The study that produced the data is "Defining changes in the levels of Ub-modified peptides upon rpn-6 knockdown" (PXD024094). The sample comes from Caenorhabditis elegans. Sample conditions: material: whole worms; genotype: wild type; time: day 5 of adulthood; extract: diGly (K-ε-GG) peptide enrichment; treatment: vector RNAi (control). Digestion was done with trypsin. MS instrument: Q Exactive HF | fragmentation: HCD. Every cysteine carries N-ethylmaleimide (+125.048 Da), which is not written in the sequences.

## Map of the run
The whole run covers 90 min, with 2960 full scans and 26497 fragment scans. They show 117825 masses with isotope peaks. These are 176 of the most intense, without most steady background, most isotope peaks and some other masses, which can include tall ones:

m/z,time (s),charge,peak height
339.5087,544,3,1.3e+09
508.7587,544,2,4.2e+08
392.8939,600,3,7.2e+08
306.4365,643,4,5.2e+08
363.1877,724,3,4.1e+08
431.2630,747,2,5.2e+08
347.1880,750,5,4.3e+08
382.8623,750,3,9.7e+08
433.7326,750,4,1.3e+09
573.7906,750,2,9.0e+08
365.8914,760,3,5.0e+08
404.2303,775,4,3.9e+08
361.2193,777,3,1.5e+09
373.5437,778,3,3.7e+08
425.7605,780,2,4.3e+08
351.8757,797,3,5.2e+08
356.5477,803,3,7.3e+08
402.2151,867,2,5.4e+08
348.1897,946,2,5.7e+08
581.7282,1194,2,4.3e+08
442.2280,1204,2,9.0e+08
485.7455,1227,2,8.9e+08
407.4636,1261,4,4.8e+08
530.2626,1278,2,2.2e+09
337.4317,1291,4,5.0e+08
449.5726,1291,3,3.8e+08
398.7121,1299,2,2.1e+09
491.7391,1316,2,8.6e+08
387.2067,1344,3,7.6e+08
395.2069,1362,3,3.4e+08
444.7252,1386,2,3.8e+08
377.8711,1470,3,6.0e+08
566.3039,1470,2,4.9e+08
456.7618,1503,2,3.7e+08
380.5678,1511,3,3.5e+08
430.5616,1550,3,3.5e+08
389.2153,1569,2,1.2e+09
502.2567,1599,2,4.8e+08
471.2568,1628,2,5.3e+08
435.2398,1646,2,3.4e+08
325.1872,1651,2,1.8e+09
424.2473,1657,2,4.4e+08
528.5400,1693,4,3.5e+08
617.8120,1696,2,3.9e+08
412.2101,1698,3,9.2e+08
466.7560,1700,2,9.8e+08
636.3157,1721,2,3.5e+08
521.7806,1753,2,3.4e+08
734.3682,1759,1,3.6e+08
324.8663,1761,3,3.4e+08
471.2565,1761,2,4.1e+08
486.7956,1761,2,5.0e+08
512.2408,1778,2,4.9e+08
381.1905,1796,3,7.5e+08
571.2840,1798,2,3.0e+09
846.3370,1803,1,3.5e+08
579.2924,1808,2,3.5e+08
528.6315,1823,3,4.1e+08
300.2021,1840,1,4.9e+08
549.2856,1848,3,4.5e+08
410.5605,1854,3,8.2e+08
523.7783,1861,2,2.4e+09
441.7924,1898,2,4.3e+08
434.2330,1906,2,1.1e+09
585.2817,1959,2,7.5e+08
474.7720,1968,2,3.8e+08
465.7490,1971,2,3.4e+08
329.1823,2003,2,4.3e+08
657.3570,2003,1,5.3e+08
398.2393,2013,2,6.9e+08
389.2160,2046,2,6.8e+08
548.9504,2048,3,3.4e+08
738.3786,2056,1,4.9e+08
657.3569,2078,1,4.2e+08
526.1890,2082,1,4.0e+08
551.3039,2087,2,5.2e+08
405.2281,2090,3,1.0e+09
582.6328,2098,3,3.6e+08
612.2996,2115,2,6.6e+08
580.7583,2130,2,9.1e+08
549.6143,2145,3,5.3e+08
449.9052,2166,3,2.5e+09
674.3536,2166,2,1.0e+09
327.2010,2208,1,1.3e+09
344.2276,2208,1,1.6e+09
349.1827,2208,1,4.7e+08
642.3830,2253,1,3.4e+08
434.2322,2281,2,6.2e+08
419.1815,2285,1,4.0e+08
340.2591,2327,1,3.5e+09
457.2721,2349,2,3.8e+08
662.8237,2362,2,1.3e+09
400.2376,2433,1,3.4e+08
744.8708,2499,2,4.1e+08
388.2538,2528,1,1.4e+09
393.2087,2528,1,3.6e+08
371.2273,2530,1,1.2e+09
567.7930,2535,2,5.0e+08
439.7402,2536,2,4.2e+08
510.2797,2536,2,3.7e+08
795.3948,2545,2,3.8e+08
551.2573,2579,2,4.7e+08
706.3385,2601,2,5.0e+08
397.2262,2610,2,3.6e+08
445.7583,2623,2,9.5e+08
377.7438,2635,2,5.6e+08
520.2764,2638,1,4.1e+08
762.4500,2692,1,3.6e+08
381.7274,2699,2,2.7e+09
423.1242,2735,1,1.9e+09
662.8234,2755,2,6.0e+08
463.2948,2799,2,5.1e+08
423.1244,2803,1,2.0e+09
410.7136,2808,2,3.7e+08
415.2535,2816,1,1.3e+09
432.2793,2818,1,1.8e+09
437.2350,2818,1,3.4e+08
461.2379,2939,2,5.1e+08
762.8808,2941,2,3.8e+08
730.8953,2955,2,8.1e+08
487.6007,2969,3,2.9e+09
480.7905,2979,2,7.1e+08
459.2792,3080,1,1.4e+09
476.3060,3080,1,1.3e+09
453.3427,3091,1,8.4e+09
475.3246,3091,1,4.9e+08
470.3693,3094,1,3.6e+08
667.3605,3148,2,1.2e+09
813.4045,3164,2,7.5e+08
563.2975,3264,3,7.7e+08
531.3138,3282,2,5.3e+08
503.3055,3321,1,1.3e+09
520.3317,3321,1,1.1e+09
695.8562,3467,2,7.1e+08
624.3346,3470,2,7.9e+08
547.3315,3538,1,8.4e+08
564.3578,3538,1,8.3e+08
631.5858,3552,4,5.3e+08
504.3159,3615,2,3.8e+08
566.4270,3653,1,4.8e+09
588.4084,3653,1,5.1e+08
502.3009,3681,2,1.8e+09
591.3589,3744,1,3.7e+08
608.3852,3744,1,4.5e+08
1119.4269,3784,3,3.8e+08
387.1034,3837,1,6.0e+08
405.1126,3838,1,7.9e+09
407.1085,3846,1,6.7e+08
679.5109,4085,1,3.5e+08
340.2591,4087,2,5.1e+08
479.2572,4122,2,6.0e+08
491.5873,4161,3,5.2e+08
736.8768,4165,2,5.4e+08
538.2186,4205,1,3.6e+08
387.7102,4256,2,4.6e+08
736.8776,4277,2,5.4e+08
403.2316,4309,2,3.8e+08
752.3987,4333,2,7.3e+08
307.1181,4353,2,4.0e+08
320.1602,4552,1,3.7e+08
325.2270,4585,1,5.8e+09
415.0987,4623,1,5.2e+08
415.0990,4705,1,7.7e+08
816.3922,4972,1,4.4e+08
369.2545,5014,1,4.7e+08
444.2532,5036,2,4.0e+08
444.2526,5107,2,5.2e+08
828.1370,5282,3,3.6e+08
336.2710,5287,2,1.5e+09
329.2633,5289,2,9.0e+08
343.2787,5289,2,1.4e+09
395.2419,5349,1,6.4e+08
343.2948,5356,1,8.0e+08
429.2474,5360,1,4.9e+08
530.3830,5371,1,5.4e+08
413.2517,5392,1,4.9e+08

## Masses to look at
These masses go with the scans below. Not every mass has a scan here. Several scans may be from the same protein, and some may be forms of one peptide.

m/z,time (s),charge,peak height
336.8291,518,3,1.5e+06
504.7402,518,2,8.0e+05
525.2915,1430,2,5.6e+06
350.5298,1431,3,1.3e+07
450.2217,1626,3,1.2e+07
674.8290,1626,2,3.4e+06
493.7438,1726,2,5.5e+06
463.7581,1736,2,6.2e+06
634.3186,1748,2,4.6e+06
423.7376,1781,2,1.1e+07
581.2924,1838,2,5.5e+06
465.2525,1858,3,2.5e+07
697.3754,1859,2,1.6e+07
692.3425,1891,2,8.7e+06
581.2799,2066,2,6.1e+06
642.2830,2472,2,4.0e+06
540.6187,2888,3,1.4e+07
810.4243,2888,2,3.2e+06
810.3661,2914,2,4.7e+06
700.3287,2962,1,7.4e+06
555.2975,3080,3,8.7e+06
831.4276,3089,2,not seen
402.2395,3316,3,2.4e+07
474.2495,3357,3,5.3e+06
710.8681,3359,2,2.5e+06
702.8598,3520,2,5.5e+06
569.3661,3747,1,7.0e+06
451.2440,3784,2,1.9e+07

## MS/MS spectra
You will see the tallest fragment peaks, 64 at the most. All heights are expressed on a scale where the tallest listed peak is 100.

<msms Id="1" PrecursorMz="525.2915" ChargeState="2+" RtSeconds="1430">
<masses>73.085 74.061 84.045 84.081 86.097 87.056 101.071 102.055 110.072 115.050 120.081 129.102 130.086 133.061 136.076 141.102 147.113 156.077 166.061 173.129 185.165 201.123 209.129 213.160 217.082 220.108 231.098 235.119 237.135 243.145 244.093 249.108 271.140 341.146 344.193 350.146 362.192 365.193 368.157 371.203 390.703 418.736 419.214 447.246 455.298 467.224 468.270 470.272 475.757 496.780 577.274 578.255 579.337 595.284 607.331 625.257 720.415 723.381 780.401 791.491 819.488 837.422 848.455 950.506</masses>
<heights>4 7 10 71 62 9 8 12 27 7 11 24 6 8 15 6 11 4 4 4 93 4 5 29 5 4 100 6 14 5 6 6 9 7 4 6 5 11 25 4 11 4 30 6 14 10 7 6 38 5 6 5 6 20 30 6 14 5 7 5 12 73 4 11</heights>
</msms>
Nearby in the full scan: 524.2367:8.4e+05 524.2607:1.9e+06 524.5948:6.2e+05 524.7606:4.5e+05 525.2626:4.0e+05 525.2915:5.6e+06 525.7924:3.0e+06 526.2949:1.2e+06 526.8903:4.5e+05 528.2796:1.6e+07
Interpreted peaks:
84.045,imm(Q-NH3)
86.097,imm(L/I)
101.071,imm(Q)
110.072,imm(H)
185.165,a2
213.160,b2
231.098,y2
235.119,internal HP
237.135,internal VH
350.146,y3-H2O
365.193,internal QVH
368.157,y3
371.203,internal K(+114.04)Q
419.214,y6++
455.298,b3
467.224,y4
470.272,internal K(+114.04)QV
475.757,y7++
577.274,y5-H2O
578.255,y5-NH3
595.284,y5
607.331,internal K(+114.04)QVH
791.491,a6
819.488,b6
837.422,y6
950.506,y7
Proposed peptide: VLK(+114.04)QVHPD
Confidence in the match: 0.99
Runners-up: none
Protein: Probable histone H2B 3 (his-41, Q27484) (or a close relative)

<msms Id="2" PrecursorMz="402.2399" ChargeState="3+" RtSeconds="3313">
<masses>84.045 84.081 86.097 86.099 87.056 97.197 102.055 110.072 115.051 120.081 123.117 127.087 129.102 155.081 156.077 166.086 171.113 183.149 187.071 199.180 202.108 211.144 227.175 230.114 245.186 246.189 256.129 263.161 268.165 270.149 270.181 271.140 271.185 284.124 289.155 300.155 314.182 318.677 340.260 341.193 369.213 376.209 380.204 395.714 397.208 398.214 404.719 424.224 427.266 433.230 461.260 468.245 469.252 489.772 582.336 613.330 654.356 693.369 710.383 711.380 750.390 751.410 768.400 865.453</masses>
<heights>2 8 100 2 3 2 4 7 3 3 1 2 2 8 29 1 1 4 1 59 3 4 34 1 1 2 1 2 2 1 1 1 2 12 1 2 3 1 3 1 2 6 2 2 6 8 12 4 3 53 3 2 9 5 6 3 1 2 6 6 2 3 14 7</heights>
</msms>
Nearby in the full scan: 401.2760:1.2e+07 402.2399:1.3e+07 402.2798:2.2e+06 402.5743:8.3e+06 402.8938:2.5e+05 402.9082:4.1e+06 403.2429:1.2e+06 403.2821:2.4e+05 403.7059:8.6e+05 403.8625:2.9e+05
Interpreted peaks:
84.045,imm(E-H2O)
86.097,imm(L/I)
102.055,imm(E)
110.072,imm(H)
127.087,internal PG-CO
155.081,internal PG
156.077,y1
183.149,internal LP-CO
187.071,internal GE
199.180,a2
211.144,internal LP
227.175,b2
268.165,internal LPG
284.124,internal PGE
289.155,y7+++
300.155,internal GEL
314.182,internal AK(+114.04)
340.260,b3
380.204,y2-H2O
397.208,internal LPGE
398.214,y2
424.224,y7-H2O++
427.266,internal LAK(+114.04)
433.230,y7++
468.245,internal PGELA
469.252,y3
489.772,y8++
582.336,y4
693.369,y5-H2O
710.383,internal PGELAK(+114.04)
711.380,y5
750.390,y6-H2O
768.400,y6
865.453,y7
Proposed peptide: LILPGELAK(+114.04)H
Confidence in the match: 0.50
Runners-up: LLLPGELAK(+114.04)H [0.50]
The sequence fits with Ile and with Leu.
Protein: Probable histone H2B 3 (his-41, Q27484) (or a close relative)

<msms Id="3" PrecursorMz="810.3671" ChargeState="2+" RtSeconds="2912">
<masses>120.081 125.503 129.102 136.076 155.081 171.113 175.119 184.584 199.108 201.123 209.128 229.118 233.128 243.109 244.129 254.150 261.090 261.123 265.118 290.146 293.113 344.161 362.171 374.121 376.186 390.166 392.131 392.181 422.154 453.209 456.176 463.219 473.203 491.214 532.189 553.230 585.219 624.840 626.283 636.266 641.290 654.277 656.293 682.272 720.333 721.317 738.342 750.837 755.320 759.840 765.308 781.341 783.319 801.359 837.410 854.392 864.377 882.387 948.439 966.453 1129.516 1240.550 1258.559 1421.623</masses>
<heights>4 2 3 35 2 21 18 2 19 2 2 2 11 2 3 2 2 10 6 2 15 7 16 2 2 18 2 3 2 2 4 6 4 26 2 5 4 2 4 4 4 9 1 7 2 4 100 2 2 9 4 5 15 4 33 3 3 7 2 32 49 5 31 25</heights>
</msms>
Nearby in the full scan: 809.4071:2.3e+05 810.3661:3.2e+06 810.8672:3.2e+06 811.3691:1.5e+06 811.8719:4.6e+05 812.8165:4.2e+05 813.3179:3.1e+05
Interpreted peaks:
136.076,imm(Y)
171.113,a2
175.119,y1
199.108,b2
201.123,internal EV-CO
229.118,internal EV
233.128,internal PY-CO
261.123,internal PY
265.118,internal TY
290.146,y2
293.113,internal YE
344.161,b3-H2O
362.171,b3
390.166,internal PYE
392.181,internal YEV
422.154,internal EYE
453.209,y3
456.176,internal YEY
463.219,a4
473.203,b4-H2O
491.214,b4
553.230,internal PYEY
585.219,internal YEYE
626.283,a5
636.266,b5-H2O
641.290,y5
654.277,b5
682.272,internal PYEYE
720.333,y6-H2O
721.317,y6-NH3
738.342,y6
750.837,y12-H2O++
755.320,a6
759.840,y12++
765.308,b6-H2O
781.341,internal PYEYEV
783.319,b6
801.359,p-H2O++
837.410,y7
854.392,a7
864.377,b7-H2O
882.387,b7
948.439,y8-H2O
966.453,y8
1129.516,y9
1240.550,y10-H2O
1258.559,y10
1421.623,y11
Proposed peptide: TPYEYEVPSTYDR
Confidence in the match: 0.99
Runners-up: none
Protein: Aggrecan core protein (CELE_T23E7.2, H2KZS2)

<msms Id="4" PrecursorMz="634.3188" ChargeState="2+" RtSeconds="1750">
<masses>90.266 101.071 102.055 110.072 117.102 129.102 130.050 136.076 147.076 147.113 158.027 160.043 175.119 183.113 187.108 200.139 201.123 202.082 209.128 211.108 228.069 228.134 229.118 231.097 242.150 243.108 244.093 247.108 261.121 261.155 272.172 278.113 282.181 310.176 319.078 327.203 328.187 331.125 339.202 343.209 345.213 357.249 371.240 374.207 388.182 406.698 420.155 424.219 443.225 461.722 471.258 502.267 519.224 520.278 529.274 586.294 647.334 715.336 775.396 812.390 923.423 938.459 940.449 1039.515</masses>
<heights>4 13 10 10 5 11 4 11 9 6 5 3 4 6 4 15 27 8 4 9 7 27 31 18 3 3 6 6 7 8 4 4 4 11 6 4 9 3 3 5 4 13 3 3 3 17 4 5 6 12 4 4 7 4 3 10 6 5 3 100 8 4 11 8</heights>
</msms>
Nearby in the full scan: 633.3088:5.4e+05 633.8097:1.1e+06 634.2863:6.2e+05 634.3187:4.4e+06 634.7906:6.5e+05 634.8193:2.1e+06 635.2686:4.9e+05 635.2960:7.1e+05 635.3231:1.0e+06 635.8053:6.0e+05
Interpreted peaks:
101.071,imm(Q)
102.055,a1
175.119,y1
200.139,internal VQ-CO
201.123,a2
211.108,b2-H2O
228.134,internal VQ
229.118,b2
244.093,internal EGG
272.172,y2
310.176,b3-H2O
327.203,internal VVQ
328.187,b3
343.209,y3
406.698,y8++
461.722,y9-H2O++
529.274,y5
586.294,y6
715.336,y7
812.390,y8
923.423,y9-NH3
940.449,y9
1039.515,y10
Proposed peptide: EVVQPEGGEAPR
Confidence in the match: 0.99
Runners-up: none
Protein: UBX domain-containing protein 2 (ubxn-2, Q9N2W5)

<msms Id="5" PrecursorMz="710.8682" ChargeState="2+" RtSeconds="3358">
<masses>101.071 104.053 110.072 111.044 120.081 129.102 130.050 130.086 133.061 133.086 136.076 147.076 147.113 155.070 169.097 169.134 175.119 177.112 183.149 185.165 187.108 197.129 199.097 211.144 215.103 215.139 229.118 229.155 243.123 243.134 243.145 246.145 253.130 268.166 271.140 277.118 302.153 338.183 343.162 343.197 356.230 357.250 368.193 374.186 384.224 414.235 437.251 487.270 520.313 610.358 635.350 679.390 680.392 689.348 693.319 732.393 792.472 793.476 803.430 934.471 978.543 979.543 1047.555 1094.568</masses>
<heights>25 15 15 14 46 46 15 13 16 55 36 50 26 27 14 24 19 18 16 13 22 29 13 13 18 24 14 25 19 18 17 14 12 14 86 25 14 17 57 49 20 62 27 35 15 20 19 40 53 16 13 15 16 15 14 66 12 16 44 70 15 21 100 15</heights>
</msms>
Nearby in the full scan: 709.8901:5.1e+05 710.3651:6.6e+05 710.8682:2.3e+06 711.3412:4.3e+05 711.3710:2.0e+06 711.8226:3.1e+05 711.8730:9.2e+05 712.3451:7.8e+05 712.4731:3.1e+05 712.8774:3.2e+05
Interpreted peaks:
104.053,imm(M)
129.102,y1-H2O
130.086,y1-NH3
136.076,imm(Y)
147.113,y1
357.250,y3
374.186,b2
487.270,b3
520.313,y4
689.348,b5
732.393,y6
803.430,y7
934.471,y8
1047.555,y9
Proposed peptide: MK(+114.04)LMAPDYPIK
Confidence in the match: 0.99
Runners-up: none
Protein: Innexin-3 (inx-3, Q19746)

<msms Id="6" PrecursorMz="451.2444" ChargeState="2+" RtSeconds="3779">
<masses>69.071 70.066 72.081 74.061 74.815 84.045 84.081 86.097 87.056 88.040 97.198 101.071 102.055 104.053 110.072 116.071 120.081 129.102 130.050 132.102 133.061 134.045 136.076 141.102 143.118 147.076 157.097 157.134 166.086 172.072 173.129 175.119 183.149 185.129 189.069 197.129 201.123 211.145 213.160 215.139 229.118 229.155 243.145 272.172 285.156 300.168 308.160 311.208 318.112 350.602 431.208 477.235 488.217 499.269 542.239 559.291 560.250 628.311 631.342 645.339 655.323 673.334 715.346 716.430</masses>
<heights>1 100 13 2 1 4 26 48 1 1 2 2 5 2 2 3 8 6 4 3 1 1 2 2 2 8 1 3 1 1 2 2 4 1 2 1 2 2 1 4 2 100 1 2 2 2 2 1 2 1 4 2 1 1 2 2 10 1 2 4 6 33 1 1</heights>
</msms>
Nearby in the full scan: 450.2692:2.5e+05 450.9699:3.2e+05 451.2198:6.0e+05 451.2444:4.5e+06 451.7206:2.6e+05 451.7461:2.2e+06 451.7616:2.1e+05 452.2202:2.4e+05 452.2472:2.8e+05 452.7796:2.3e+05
Interpreted peaks:
70.066,imm(P)
84.045,imm(E-H2O)
86.097,imm(L/I)
102.055,imm(E)
104.053,imm(M)
132.102,y1
189.069,internal GM
211.145,y2-H2O
229.155,y2
272.172,a2
300.168,b2
318.112,internal GME
431.208,b3
542.239,b4-H2O
560.250,b4
645.339,a5
655.323,b5-H2O
673.334,b5
Proposed peptide: K(+114.04)GMELPI
Confidence in the match: 0.98
Runners-up: none
Protein: ER lumen protein-retaining receptor erd-2.2 (erd-2.2, Q09473)

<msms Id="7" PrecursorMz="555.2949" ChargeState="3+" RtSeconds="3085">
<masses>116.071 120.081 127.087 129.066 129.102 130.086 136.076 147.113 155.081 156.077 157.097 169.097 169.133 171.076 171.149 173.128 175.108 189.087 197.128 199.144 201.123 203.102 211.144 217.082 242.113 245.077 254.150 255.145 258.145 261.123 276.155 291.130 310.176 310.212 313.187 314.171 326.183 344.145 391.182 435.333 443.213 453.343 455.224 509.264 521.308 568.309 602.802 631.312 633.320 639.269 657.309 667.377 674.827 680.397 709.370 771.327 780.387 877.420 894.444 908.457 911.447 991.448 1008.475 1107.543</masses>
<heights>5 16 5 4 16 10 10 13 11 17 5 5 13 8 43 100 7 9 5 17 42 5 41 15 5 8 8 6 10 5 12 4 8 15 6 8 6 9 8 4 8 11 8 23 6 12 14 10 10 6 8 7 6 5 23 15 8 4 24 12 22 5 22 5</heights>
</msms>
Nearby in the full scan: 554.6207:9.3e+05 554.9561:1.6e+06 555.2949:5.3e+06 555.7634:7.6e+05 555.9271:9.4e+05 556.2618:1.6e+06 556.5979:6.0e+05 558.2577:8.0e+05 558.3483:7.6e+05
Interpreted peaks:
120.081,imm(F)
129.102,y1-H2O
130.086,y1-NH3
147.113,y1
173.128,a2
201.123,b2
242.113,internal SGP
254.150,internal GPV
258.145,y2-H2O
276.155,y2
391.182,y3
602.802,y9++
631.312,y10++
633.320,y4
674.827,y11++
780.387,y5
991.448,y7-NH3
1008.475,y7
1107.543,y8
Proposed peptide: SLLSGPVNNFK(+114.04)DEK selected as M+2
Confidence in the match: 0.90
Runners-up: none
Protein: Innexin-3 (inx-3, Q19746)

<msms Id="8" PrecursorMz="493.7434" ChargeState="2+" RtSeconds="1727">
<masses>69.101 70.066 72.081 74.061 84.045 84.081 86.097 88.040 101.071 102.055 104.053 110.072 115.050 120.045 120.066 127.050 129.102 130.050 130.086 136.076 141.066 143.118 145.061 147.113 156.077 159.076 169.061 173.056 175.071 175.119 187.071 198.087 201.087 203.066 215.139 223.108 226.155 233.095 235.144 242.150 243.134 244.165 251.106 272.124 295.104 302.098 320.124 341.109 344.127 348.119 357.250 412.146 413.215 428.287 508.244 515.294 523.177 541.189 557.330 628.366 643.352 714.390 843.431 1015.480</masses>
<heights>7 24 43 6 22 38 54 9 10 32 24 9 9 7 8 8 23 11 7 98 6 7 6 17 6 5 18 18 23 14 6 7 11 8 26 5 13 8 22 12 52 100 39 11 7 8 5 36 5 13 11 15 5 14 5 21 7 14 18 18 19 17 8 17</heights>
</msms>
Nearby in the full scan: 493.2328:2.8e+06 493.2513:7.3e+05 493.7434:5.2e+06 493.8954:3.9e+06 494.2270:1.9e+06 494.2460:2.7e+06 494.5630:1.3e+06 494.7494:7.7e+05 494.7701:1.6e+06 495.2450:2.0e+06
Interpreted peaks:
70.066,imm(P)
84.045,imm(E-H2O)
84.081,imm(K-NH3)
86.097,imm(L/I)
88.040,imm(D)
102.055,a1
129.102,y1-H2O
130.086,y1-NH3
147.113,y1
159.076,a2
169.061,b2-H2O
187.071,b2
226.155,y2-H2O
244.165,y2
272.124,internal AEA
341.109,b4-H2O
357.250,y3
412.146,b5-H2O
428.287,y4
541.189,b6-H2O
557.330,y5
628.366,y6
Proposed peptide: EGGDAEALPK
Confidence in the match: 0.99
Runners-up: none
Protein: Uncharacterized protein F15G9.1 (F15G9.1, Q10033)

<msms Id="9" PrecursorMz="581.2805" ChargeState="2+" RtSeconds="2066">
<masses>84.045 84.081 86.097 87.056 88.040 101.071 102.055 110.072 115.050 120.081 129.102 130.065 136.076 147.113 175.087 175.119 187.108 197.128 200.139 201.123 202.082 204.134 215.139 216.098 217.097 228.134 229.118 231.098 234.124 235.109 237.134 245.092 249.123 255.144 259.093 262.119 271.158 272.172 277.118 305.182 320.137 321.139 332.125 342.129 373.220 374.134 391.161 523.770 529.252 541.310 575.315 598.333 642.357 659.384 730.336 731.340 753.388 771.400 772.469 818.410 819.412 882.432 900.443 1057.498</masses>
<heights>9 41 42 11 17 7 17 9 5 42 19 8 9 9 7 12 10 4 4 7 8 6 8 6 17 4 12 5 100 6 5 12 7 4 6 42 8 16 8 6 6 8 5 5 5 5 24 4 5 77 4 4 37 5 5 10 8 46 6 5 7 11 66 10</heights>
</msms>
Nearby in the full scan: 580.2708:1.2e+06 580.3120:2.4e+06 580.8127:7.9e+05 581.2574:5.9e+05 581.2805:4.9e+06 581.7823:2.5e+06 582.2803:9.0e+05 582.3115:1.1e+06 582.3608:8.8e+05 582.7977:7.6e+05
Interpreted peaks:
84.045,imm(E-H2O)
87.056,a1
102.055,imm(E)
120.081,imm(F)
175.119,y1
231.098,internal ET
234.124,a2
245.092,b2-NH3
249.123,internal FE-CO
255.144,y2-NH3
259.093,internal EE
262.119,b2
271.158,y5++
272.172,y2
277.118,internal FE
373.220,y3
374.134,b3-NH3
391.161,b3
541.310,y5
642.357,y6
753.388,y7-H2O
771.400,y7
882.432,y8-H2O
900.443,y8
Proposed peptide: NFEETPATPR
Confidence in the match: 0.99
Runners-up: none
Protein: Aggrecan core protein (CELE_T23E7.2, H2KZS2)

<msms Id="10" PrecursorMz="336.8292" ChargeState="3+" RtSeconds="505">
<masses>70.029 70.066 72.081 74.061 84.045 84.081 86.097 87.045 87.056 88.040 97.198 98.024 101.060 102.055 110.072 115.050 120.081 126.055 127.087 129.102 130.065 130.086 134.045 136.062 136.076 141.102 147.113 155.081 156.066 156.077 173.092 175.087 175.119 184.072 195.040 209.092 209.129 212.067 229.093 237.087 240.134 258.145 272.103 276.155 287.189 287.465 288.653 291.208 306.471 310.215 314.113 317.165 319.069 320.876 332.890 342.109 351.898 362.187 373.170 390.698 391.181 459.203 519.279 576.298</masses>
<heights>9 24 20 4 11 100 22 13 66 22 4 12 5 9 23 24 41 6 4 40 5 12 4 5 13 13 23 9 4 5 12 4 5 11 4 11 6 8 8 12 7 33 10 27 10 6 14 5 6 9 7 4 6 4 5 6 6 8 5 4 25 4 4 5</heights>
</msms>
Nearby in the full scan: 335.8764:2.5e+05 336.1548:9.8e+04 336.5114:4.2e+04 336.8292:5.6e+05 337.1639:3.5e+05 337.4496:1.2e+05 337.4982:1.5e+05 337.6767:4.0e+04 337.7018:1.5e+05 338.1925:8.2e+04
Interpreted peaks:
74.061,y1++
84.045,imm(E-H2O)
84.081,imm(K-NH3)
87.056,a1
88.040,imm(D)
102.055,imm(E)
120.081,imm(F)
129.102,y1-H2O
130.086,y1-NH3
147.113,y1
212.067,b2-NH3
229.093,b2
258.145,y2-H2O
276.155,y2
317.165,y4++
373.170,y3-H2O
390.698,y5++
391.181,y3
Proposed peptide: NNFK(+114.04)DEK
Confidence in the match: 0.99
Runners-up: none
Protein: Innexin-3 (inx-3, Q19746)

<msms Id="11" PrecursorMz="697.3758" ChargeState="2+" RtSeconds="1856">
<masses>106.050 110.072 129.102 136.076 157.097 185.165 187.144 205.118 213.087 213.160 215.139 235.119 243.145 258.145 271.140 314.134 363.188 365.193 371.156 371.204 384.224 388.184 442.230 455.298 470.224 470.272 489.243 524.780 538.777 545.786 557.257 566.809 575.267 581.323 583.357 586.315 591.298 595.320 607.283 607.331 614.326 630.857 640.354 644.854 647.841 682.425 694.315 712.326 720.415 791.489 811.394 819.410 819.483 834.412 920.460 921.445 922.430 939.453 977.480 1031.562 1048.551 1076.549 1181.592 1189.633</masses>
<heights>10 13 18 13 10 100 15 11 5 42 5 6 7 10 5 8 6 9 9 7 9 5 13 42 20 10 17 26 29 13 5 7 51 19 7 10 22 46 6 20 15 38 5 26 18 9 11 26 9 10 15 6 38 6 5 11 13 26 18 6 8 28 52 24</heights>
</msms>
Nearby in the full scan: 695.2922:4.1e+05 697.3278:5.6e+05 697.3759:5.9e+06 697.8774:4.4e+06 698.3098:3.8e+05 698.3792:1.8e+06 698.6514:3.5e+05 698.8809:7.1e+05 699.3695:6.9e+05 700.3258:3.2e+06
Against scan 1, this peptide measures about 344.17 Da heavier. Shared peaks include scan 1's b2, b3 and b6. Shifted by that mass: that scan's y2 to 575.267 (y6 here), y3 to 712.326 (y7 here), y4 to 811.394 (y8 here), y5 to 939.453 (y9 here), y6 to 1181.592 (y10 here).
Interpreted peaks:
106.050,y1
110.072,imm(H)
129.102,internal GV-CO
157.097,internal GV
185.165,a2
205.118,y2
213.087,internal PD
213.160,b2
235.119,internal HP
258.145,internal TGV
314.134,internal PDT
363.188,y4
365.193,internal QVH
371.156,internal PDTG
371.204,internal K(+114.04)Q
455.298,b3
470.224,internal PDTGV
470.272,internal K(+114.04)QV
557.257,y6-H2O
566.809,b9++
575.267,y6
583.357,b4
586.315,b10-H2O++
591.298,y10++
595.320,b10++
607.331,internal K(+114.04)QVH
644.854,b11++
647.841,y11++
682.425,b5
694.315,y7-H2O
712.326,y7
791.489,a6
811.394,y8
819.483,b6
921.445,y9-H2O
922.430,y9-NH3
939.453,y9
1031.562,b8
1181.592,y10
1189.633,b10
Proposed peptide: VLK(+114.04)QVHPDTGVS
Confidence in the match: 0.99
Runners-up: none
Protein: Probable histone H2B 3 (his-41, Q27484) (or a close relative)

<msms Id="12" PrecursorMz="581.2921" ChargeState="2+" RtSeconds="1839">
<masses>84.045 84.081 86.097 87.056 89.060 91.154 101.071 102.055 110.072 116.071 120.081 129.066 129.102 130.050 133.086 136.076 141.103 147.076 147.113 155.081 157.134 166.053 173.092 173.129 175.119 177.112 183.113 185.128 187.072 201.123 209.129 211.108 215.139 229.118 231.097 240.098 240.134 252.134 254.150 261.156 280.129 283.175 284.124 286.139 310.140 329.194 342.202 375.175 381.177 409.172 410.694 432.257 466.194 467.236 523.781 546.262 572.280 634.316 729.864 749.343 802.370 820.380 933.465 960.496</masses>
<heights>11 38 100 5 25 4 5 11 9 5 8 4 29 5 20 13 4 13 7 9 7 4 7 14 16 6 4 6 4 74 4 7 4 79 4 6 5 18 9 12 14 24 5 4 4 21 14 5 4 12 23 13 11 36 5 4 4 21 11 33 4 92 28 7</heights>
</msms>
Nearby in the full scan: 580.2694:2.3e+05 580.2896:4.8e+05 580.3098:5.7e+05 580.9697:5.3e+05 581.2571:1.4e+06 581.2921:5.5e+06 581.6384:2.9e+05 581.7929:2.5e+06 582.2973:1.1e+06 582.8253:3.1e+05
Interpreted peaks:
84.045,imm(E-H2O)
84.081,imm(K-NH3)
86.097,imm(L/I)
102.055,imm(E)
157.134,internal IA-CO
175.119,y1
185.128,internal IA
187.072,internal AD
201.123,a2
211.108,b2-H2O
229.118,b2
342.202,b3
375.175,y6++
410.694,y7++
432.257,y3
467.236,y8++
523.781,y9++
572.280,p-H2O++
634.316,y5
749.343,y6
802.370,y7-H2O
820.380,y7
933.465,y8
Proposed peptide: DLIADSDKER
Confidence in the match: 0.98
Runners-up: none
Protein: Intermediate filament protein ifa-4 (ifa-4, P90900)

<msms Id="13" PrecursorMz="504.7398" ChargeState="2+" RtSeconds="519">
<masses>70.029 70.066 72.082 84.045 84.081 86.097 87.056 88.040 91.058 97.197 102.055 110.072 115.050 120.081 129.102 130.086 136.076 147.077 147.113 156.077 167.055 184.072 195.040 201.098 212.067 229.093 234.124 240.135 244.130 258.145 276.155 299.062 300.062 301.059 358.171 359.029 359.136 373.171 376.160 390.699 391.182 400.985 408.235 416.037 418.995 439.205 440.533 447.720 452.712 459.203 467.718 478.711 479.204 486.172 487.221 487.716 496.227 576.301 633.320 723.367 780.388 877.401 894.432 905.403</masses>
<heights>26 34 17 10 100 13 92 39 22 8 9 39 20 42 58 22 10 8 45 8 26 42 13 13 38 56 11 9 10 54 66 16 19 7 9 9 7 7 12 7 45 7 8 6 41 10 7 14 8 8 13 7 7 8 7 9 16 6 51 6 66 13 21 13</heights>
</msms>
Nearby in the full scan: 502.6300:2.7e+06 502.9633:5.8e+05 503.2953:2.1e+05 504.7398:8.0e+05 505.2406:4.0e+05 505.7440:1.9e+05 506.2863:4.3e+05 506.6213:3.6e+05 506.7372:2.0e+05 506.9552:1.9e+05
The same neutral mass as scan 10, at another charge and at about the same time. Recurring here: scan 10's b2, y1, y2, y3 and y5++.
Interpreted peaks:
84.045,imm(E-H2O)
84.081,imm(K-NH3)
87.056,a1
88.040,imm(D)
102.055,imm(E)
120.081,imm(F)
129.102,y1-H2O
130.086,y1-NH3
147.113,y1
201.098,a2
212.067,b2-NH3
229.093,b2
258.145,y2-H2O
276.155,y2
358.171,internal K(+114.04)D
359.136,b3-NH3
373.171,y3-H2O
376.160,b3
390.699,y5++
391.182,y3
439.205,y6-NH3++
447.720,y6++
496.227,p-NH3++
633.320,y4
780.388,y5
877.401,y6-NH3
894.432,y6
Proposed peptide: NNFK(+114.04)DEK
Confidence in the match: 0.99
Runners-up: none
Protein: Innexin-3 (inx-3, Q19746)

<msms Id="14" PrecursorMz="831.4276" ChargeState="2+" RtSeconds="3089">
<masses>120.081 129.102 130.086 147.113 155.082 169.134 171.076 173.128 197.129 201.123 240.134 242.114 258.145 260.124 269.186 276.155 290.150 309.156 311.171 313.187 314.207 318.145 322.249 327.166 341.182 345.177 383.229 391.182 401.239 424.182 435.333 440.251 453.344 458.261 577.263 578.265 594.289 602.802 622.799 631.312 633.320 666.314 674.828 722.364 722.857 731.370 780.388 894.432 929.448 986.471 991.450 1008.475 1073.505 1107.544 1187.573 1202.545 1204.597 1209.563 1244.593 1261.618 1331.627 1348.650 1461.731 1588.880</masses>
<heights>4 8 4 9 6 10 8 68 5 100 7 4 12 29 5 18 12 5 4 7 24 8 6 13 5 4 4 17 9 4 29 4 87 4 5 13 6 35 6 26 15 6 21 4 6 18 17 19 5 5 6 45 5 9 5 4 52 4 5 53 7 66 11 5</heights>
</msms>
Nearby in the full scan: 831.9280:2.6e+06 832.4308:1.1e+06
Compared with scan 10, this peptide measures about 653.37 Da heavier. The peaks in common include scan 10's y1, y2 and y3.
Interpreted peaks:
120.081,imm(F)
129.102,y1-H2O
130.086,y1-NH3
147.113,y1
155.082,internal GP
169.134,internal PV-CO
173.128,a2
197.129,internal PV
201.123,b2
242.114,internal SGP
258.145,y2-H2O
276.155,y2
311.171,internal PVN
314.207,b3
341.182,internal SGPV
383.229,b4-H2O
391.182,y3
401.239,b4
440.251,b5-H2O
458.261,b5
594.289,y9-NH3++
602.802,y9++
622.799,y10-NH3++
631.312,y10++
633.320,y4
666.314,y11-NH3++
674.828,y11++
722.364,y12-H2O++
722.857,y12-NH3++
731.370,y12++
780.388,y5
894.432,y6
991.450,y7-NH3
1008.475,y7
1107.544,y8
1187.573,y9-NH3
1204.597,y9
1244.593,y10-NH3
1261.618,y10
1331.627,y11-NH3
1348.650,y11
1461.731,y12
Proposed peptide: SLLSGPVNNFK(+114.04)DEK
Confidence in the match: 0.99
Runners-up: none
Protein: Innexin-3 (inx-3, Q19746)

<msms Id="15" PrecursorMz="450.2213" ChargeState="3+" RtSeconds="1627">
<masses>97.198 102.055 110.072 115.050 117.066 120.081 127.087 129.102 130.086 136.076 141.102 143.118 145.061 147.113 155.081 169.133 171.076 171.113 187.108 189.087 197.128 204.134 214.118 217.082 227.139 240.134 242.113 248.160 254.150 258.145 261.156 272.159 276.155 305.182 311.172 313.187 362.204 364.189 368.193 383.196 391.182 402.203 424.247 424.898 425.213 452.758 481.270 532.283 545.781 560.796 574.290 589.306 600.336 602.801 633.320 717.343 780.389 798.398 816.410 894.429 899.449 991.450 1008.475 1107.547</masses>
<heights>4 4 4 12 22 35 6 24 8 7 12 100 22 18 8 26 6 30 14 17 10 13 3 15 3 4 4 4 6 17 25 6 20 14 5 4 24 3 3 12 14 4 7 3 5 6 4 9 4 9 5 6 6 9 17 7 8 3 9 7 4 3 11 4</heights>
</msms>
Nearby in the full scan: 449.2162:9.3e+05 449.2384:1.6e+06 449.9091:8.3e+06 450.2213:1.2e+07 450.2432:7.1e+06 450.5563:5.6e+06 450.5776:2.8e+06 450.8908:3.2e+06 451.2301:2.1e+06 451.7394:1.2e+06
Against scan 14, the neutral mass is about 313.20 Da lighter. Shared peaks include that scan's y2, y3, y4, y5, y6, y7, y8 and y9++. Moved by the same mass: that scan's b5 to 145.061 (b2 here).
Interpreted peaks:
102.055,imm(E)
117.066,a2
120.081,imm(F)
129.102,y1-H2O
130.086,y1-NH3
145.061,b2
147.113,y1
214.118,a3
242.113,b3
254.150,internal GPV
258.145,y2-H2O
276.155,y2
311.172,internal PVN
368.193,internal GPVN
391.182,y3
402.203,y9+++
425.213,internal PVNN
602.801,y9++
633.320,y4
780.389,y5
894.429,y6
991.450,y7-NH3
1008.475,y7
1107.547,y8
Proposed peptide: SGPVNNFK(+114.04)DEK
Confidence in the match: 0.99
Runners-up: none
Protein: Innexin-3 (inx-3, Q19746)

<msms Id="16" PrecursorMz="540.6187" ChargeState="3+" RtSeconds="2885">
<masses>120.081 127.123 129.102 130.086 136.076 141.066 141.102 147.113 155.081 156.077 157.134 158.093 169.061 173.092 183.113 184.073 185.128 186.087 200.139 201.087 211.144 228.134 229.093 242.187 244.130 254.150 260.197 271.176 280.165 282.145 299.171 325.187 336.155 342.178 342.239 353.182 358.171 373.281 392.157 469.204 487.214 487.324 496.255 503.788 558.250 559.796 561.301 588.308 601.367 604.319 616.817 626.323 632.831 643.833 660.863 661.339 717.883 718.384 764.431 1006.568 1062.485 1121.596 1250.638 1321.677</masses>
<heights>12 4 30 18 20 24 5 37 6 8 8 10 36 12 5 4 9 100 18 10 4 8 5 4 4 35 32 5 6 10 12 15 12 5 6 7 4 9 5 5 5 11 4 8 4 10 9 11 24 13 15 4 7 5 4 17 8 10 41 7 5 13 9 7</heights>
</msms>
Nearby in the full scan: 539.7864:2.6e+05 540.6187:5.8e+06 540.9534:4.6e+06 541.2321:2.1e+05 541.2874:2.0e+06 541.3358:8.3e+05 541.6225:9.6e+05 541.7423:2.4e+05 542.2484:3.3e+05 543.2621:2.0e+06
Interpreted peaks:
129.102,y1-H2O
130.086,y1-NH3
136.076,imm(Y)
147.113,y1
157.134,internal IA-CO
158.093,a2
169.061,b2-NH3
173.092,internal AE-CO
185.128,internal IA
186.087,b2
200.139,internal NI-CO
201.087,internal AE
228.134,internal NI
229.093,internal NN
242.187,y2-H2O
260.197,y2
271.176,a3
282.145,b3-NH3
299.171,b3
342.178,internal NNI
353.182,b4-NH3
358.171,internal DK(+114.04)
373.281,y3
392.157,internal YNN
469.204,internal EDK(+114.04)-H2O
487.214,internal EDK(+114.04)
487.324,y4
503.788,y7++
558.250,internal AEDK(+114.04)
561.301,y8++
601.367,y5
616.817,y9-H2O++
661.339,y10++
717.883,y11++
718.384,y11++ isotope
764.431,y6
1006.568,y7
1121.596,y8
1250.638,y9
1321.677,y10
Proposed peptide: ANIAEDK(+114.04)YNNILK
Confidence in the match: 0.99
Runners-up: none
Protein: Innexin-8 (inx-8, Q23593)

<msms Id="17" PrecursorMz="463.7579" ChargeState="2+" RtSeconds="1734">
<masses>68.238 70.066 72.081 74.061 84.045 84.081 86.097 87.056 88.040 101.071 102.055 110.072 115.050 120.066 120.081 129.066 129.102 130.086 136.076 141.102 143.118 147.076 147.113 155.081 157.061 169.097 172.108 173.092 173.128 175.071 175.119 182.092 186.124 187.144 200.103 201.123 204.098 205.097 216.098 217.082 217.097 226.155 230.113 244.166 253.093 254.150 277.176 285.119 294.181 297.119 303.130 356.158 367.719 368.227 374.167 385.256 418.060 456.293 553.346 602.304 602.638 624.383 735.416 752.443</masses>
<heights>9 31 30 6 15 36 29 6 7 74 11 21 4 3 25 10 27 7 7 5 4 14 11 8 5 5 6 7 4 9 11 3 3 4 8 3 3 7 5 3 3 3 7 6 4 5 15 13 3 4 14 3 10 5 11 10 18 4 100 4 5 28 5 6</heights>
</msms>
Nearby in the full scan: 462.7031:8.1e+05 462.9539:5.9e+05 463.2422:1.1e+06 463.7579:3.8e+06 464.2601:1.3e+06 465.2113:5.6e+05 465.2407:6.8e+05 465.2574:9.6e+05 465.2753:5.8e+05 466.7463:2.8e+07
Interpreted peaks:
70.066,imm(P)
84.045,imm(Q-NH3)
86.097,imm(L/I)
101.071,imm(Q)
141.102,internal AP-CO
147.076,a2
157.061,b2-H2O
169.097,internal AP
172.108,internal QA-CO
175.071,b2
175.119,y1
200.103,internal QA
216.098,internal SQ
277.176,y5++
285.119,b3-H2O
303.130,b3
356.158,b4-H2O
368.227,y3-NH3
374.167,b4
385.256,y3
456.293,y4
553.346,y5
624.383,y6
735.416,y7-NH3
752.443,y7
Proposed peptide: SSQAPAPLR
Confidence in the match: 0.99
Runners-up: none
Protein: Aggrecan core protein (CELE_T23E7.2, H2KZS2)

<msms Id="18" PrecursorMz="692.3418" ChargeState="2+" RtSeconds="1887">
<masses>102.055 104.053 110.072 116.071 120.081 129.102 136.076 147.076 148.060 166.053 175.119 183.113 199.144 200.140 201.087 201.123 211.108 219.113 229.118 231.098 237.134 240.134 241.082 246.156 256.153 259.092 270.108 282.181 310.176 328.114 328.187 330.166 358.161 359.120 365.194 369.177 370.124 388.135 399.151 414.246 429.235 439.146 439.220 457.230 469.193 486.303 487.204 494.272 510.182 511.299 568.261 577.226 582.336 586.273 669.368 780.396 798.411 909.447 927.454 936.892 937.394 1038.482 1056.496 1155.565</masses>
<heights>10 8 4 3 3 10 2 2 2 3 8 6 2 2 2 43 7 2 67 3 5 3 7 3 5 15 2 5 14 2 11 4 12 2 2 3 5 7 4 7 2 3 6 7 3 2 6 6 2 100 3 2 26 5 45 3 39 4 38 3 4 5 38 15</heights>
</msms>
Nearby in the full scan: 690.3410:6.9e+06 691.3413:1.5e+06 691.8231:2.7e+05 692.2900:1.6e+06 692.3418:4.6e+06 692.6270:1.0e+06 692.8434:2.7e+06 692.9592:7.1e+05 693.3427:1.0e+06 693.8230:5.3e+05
Interpreted peaks:
102.055,a1
175.119,y1
199.144,internal VV
201.123,a2
211.108,b2-H2O
229.118,b2
231.098,internal EE-CO
240.134,internal PAA
241.082,internal EE-H2O
246.156,y2
259.092,internal EE
310.176,b3-H2O
328.187,b3
358.161,internal VEE
370.124,internal EEE-H2O
388.135,internal EEE
414.246,y4
429.235,a4
439.220,b4-H2O
457.230,b4
487.204,internal VEEE
494.272,y5-NH3
511.299,y5
568.261,b5-H2O
582.336,y6
586.273,b5
669.368,y7
780.396,y8-H2O
798.411,y8
909.447,y9-H2O
927.454,y9
1038.482,y10-H2O
1056.496,y10
1155.565,y11
Proposed peptide: EVVEEESAPPAAR
Confidence in the match: 0.99
Runners-up: none
Protein: Aggrecan core protein (CELE_T23E7.2, H2KZS2)

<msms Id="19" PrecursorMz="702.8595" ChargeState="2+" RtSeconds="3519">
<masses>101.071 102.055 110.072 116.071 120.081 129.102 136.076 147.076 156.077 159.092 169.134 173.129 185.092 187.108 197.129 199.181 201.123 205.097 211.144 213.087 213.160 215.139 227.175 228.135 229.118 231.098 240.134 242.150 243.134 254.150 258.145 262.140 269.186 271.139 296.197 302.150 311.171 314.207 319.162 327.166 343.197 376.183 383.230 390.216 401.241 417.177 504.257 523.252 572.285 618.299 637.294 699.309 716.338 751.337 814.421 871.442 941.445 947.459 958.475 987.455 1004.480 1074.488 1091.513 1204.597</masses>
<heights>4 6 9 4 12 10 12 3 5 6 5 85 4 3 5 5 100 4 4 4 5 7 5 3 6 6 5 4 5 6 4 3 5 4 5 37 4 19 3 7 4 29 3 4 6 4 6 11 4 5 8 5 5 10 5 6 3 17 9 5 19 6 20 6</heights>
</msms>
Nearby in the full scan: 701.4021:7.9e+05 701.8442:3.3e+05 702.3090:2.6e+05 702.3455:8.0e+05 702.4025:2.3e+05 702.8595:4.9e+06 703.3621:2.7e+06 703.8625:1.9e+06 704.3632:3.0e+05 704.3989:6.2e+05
Compared with scan 14, this peptide measures about 257.14 Da lighter. Recurring here: scan 14's b2, b3 and b4. Moved by the same mass: scan 14's y4 to 376.183 (y2 here), y5 to 523.252 (y3 here), y6 to 637.294 (y4 here), y7 to 751.337 (y5 here), y9 to 947.459 (y7 here).
Interpreted peaks:
120.081,imm(F)
169.134,internal PV-CO
173.129,a2
197.129,internal PV
199.181,internal LL-CO
201.123,b2
227.175,internal LL
240.134,internal LSG-H2O
254.150,internal GPV
258.145,internal LSG
296.197,b3-H2O
311.171,internal PVN
314.207,b3
376.183,y2
383.230,b4-H2O
390.216,internal FK(+114.04)
401.241,b4
504.257,internal NFK(+114.04)
523.252,y3
572.285,internal PVNNF
618.299,internal NNFK(+114.04)
637.294,y4
751.337,y5
814.421,internal PVNNFK(+114.04)
947.459,y7
987.455,y8-NH3
1004.480,y8
1074.488,y9-NH3
1091.513,y9
1204.597,y10
Proposed peptide: SLLSGPVNNFK(+114.04)D
Confidence in the match: 0.99
Runners-up: none
Protein: Innexin-3 (inx-3, Q19746)

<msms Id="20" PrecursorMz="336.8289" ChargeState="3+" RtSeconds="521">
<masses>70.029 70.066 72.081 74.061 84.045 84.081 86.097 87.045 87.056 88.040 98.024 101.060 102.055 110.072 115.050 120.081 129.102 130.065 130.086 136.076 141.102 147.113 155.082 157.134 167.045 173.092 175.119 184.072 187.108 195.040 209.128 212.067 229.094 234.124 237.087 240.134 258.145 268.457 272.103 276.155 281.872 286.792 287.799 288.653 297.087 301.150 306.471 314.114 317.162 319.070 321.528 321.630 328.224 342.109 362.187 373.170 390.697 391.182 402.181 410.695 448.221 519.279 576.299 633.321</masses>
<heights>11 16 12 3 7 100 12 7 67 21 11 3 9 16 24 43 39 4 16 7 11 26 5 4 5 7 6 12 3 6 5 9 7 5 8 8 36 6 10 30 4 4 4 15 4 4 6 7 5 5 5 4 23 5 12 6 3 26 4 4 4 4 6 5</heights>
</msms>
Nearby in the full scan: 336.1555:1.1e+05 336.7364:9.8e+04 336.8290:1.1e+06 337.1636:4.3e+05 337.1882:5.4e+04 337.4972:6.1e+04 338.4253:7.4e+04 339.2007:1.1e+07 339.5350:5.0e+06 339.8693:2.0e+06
Same neutral mass as scan 13, at another charge and at about the same time. The peaks in common include scan 13's b2, y1, y2, y3, y4 and y5++.
Interpreted peaks:
74.061,y1++
84.045,imm(E-H2O)
84.081,imm(K-NH3)
87.056,a1
88.040,imm(D)
102.055,imm(E)
120.081,imm(F)
129.102,y1-H2O
130.086,y1-NH3
147.113,y1
212.067,b2-NH3
229.094,b2
258.145,y2-H2O
276.155,y2
317.162,y4++
373.170,y3-H2O
390.697,y5++
391.182,y3
633.321,y4
Proposed peptide: NNFK(+114.04)DEK
Confidence in the match: 0.99
Runners-up: none
Protein: Innexin-3 (inx-3, Q19746)

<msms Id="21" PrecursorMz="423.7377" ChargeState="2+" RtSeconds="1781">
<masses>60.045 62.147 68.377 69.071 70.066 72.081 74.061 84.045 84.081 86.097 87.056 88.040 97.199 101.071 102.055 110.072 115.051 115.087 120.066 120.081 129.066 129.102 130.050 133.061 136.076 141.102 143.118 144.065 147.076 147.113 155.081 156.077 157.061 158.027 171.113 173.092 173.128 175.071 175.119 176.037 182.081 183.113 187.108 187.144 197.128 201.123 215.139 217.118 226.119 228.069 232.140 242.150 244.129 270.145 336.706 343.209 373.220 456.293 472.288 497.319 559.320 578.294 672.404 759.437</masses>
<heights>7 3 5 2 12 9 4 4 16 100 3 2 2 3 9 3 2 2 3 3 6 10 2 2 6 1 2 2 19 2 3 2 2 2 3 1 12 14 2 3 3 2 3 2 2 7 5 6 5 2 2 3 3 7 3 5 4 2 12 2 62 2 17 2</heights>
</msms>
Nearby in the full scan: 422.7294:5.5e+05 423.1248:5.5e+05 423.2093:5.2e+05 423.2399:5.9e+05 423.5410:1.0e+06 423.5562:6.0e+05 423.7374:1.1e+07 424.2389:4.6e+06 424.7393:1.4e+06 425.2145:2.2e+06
Interpreted peaks:
60.045,a1
70.066,imm(P)
72.081,imm(V)
74.061,imm(T)
86.097,imm(L/I)
102.055,y1-H2O
120.066,y1
147.076,a2
157.061,b2-H2O
173.128,internal SI-CO
175.071,b2
183.113,internal SI-H2O
187.108,internal SV
201.123,internal SI
217.118,y2
270.145,b3-H2O
336.706,y6++
343.209,internal SVR
373.220,y3
456.293,internal ISVR
472.288,y4
559.320,y5
672.404,y6
759.437,y7
Proposed peptide: SSISVRPT
Confidence in the match: 0.99
Runners-up: none
Protein: Intermediate filament protein ifa-4 (ifa-4, P90900)

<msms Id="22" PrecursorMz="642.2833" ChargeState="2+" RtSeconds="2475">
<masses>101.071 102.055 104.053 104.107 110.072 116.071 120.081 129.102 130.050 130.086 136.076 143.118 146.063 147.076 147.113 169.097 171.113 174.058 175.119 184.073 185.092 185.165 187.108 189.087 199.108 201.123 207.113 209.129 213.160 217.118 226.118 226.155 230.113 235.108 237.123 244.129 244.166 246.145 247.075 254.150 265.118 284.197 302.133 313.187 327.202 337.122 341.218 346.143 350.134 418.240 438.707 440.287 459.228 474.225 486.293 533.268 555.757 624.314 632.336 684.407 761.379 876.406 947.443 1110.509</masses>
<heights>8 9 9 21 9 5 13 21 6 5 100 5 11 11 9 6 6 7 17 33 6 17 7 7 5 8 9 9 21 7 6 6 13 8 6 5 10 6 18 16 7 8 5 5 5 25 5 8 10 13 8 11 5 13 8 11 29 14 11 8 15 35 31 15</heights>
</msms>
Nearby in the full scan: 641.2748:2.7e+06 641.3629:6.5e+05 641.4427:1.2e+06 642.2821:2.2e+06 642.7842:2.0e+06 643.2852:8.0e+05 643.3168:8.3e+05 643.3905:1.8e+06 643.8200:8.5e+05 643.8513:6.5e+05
Interpreted peaks:
102.055,imm(E)
104.053,imm(M)
136.076,imm(Y)
146.063,a1
174.058,b1
175.119,y1
207.113,internal YA-CO
235.108,internal YA
244.129,internal DK
337.122,b2
350.134,internal YAD
418.240,y3
438.707,y7++
474.225,y8++
533.268,y4
555.757,y9++
632.336,y5
761.379,y6
876.406,y7
947.443,y8
1110.509,y9
Proposed peptide: (+42.01)-MYADEVDKDR
Confidence in the match: 0.99
Runners-up: none
Protein: RRM domain-containing protein (C02B10.4, O44444)

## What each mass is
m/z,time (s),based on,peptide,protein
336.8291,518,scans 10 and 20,NNFK(+114.04)DEK,inx-3
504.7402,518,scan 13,NNFK(+114.04)DEK,inx-3
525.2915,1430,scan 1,VLK(+114.04)QVHPD,his-41 (or a close relative)
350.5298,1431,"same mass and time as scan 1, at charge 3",VLK(+114.04)QVHPD,his-41 (or a close relative)
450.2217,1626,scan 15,SGPVNNFK(+114.04)DEK,inx-3
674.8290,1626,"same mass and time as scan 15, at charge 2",SGPVNNFK(+114.04)DEK,inx-3
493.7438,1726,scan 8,EGGDAEALPK,F15G9.1
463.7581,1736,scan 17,SSQAPAPLR,Aggrecan core protein (H2KZS2)
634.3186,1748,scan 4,EVVQPEGGEAPR,ubxn-2
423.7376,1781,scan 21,SSISVRPT,ifa-4
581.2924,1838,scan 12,DLIADSDKER,ifa-4
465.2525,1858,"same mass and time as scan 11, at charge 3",VLK(+114.04)QVHPDTGVS,his-41 (or a close relative)
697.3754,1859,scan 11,VLK(+114.04)QVHPDTGVS,his-41 (or a close relative)
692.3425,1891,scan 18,EVVEEESAPPAAR,Aggrecan core protein (H2KZS2)
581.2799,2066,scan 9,NFEETPATPR,Aggrecan core protein (H2KZS2)
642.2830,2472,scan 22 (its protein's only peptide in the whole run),(+42.01)-MYADEVDKDR,C02B10.4 (rests on one peptide)
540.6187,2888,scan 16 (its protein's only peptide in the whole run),ANIAEDK(+114.04)YNNILK,inx-8 (rests on one peptide)
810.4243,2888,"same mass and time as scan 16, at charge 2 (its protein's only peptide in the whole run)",ANIAEDK(+114.04)YNNILK,inx-8 (rests on one peptide)
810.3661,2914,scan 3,TPYEYEVPSTYDR,Aggrecan core protein (H2KZS2)
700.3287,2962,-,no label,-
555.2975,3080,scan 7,SLLSGPVNNFK(+114.04)DEK selected as M+2,inx-3
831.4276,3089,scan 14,SLLSGPVNNFK(+114.04)DEK,inx-3
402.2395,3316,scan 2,LILPGELAK(+114.04)H (I or L uncertain),his-41 (or a close relative)
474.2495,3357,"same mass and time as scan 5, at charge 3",MK(+114.04)LMAPDYPIK,inx-3
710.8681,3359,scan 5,MK(+114.04)LMAPDYPIK,inx-3
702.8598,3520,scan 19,SLLSGPVNNFK(+114.04)D,inx-3
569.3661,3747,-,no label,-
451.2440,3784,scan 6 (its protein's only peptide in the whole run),K(+114.04)GMELPI,erd-2.2 (rests on one peptide)

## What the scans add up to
- Scans 1, 2 and 11: 3 peptides of Probable histone H2B 3 (his-41, Q27484). These scans cover residues 42-53 and 98-107 of its 123 residues. Each could also come from a close relative.
- Scans 3, 9, 17 and 18: 4 peptides of Aggrecan core protein (CELE_T23E7.2, H2KZS2). These scans cover residues 440-449, 565-577, 721-729 and 809-821 of its 988 residues.
- Scans 5, 7, 10, 13, 14, 15, 19 and 20: 5 peptides of Innexin-3 (inx-3, Q19746). These scans cover residues 316-329 and 408-418 of its 420 residues.
- Scans 12 and 21: 2 peptides of Intermediate filament protein ifa-4 (ifa-4, P90900). These scans cover residues 8-15 and 129-138 of its 575 residues.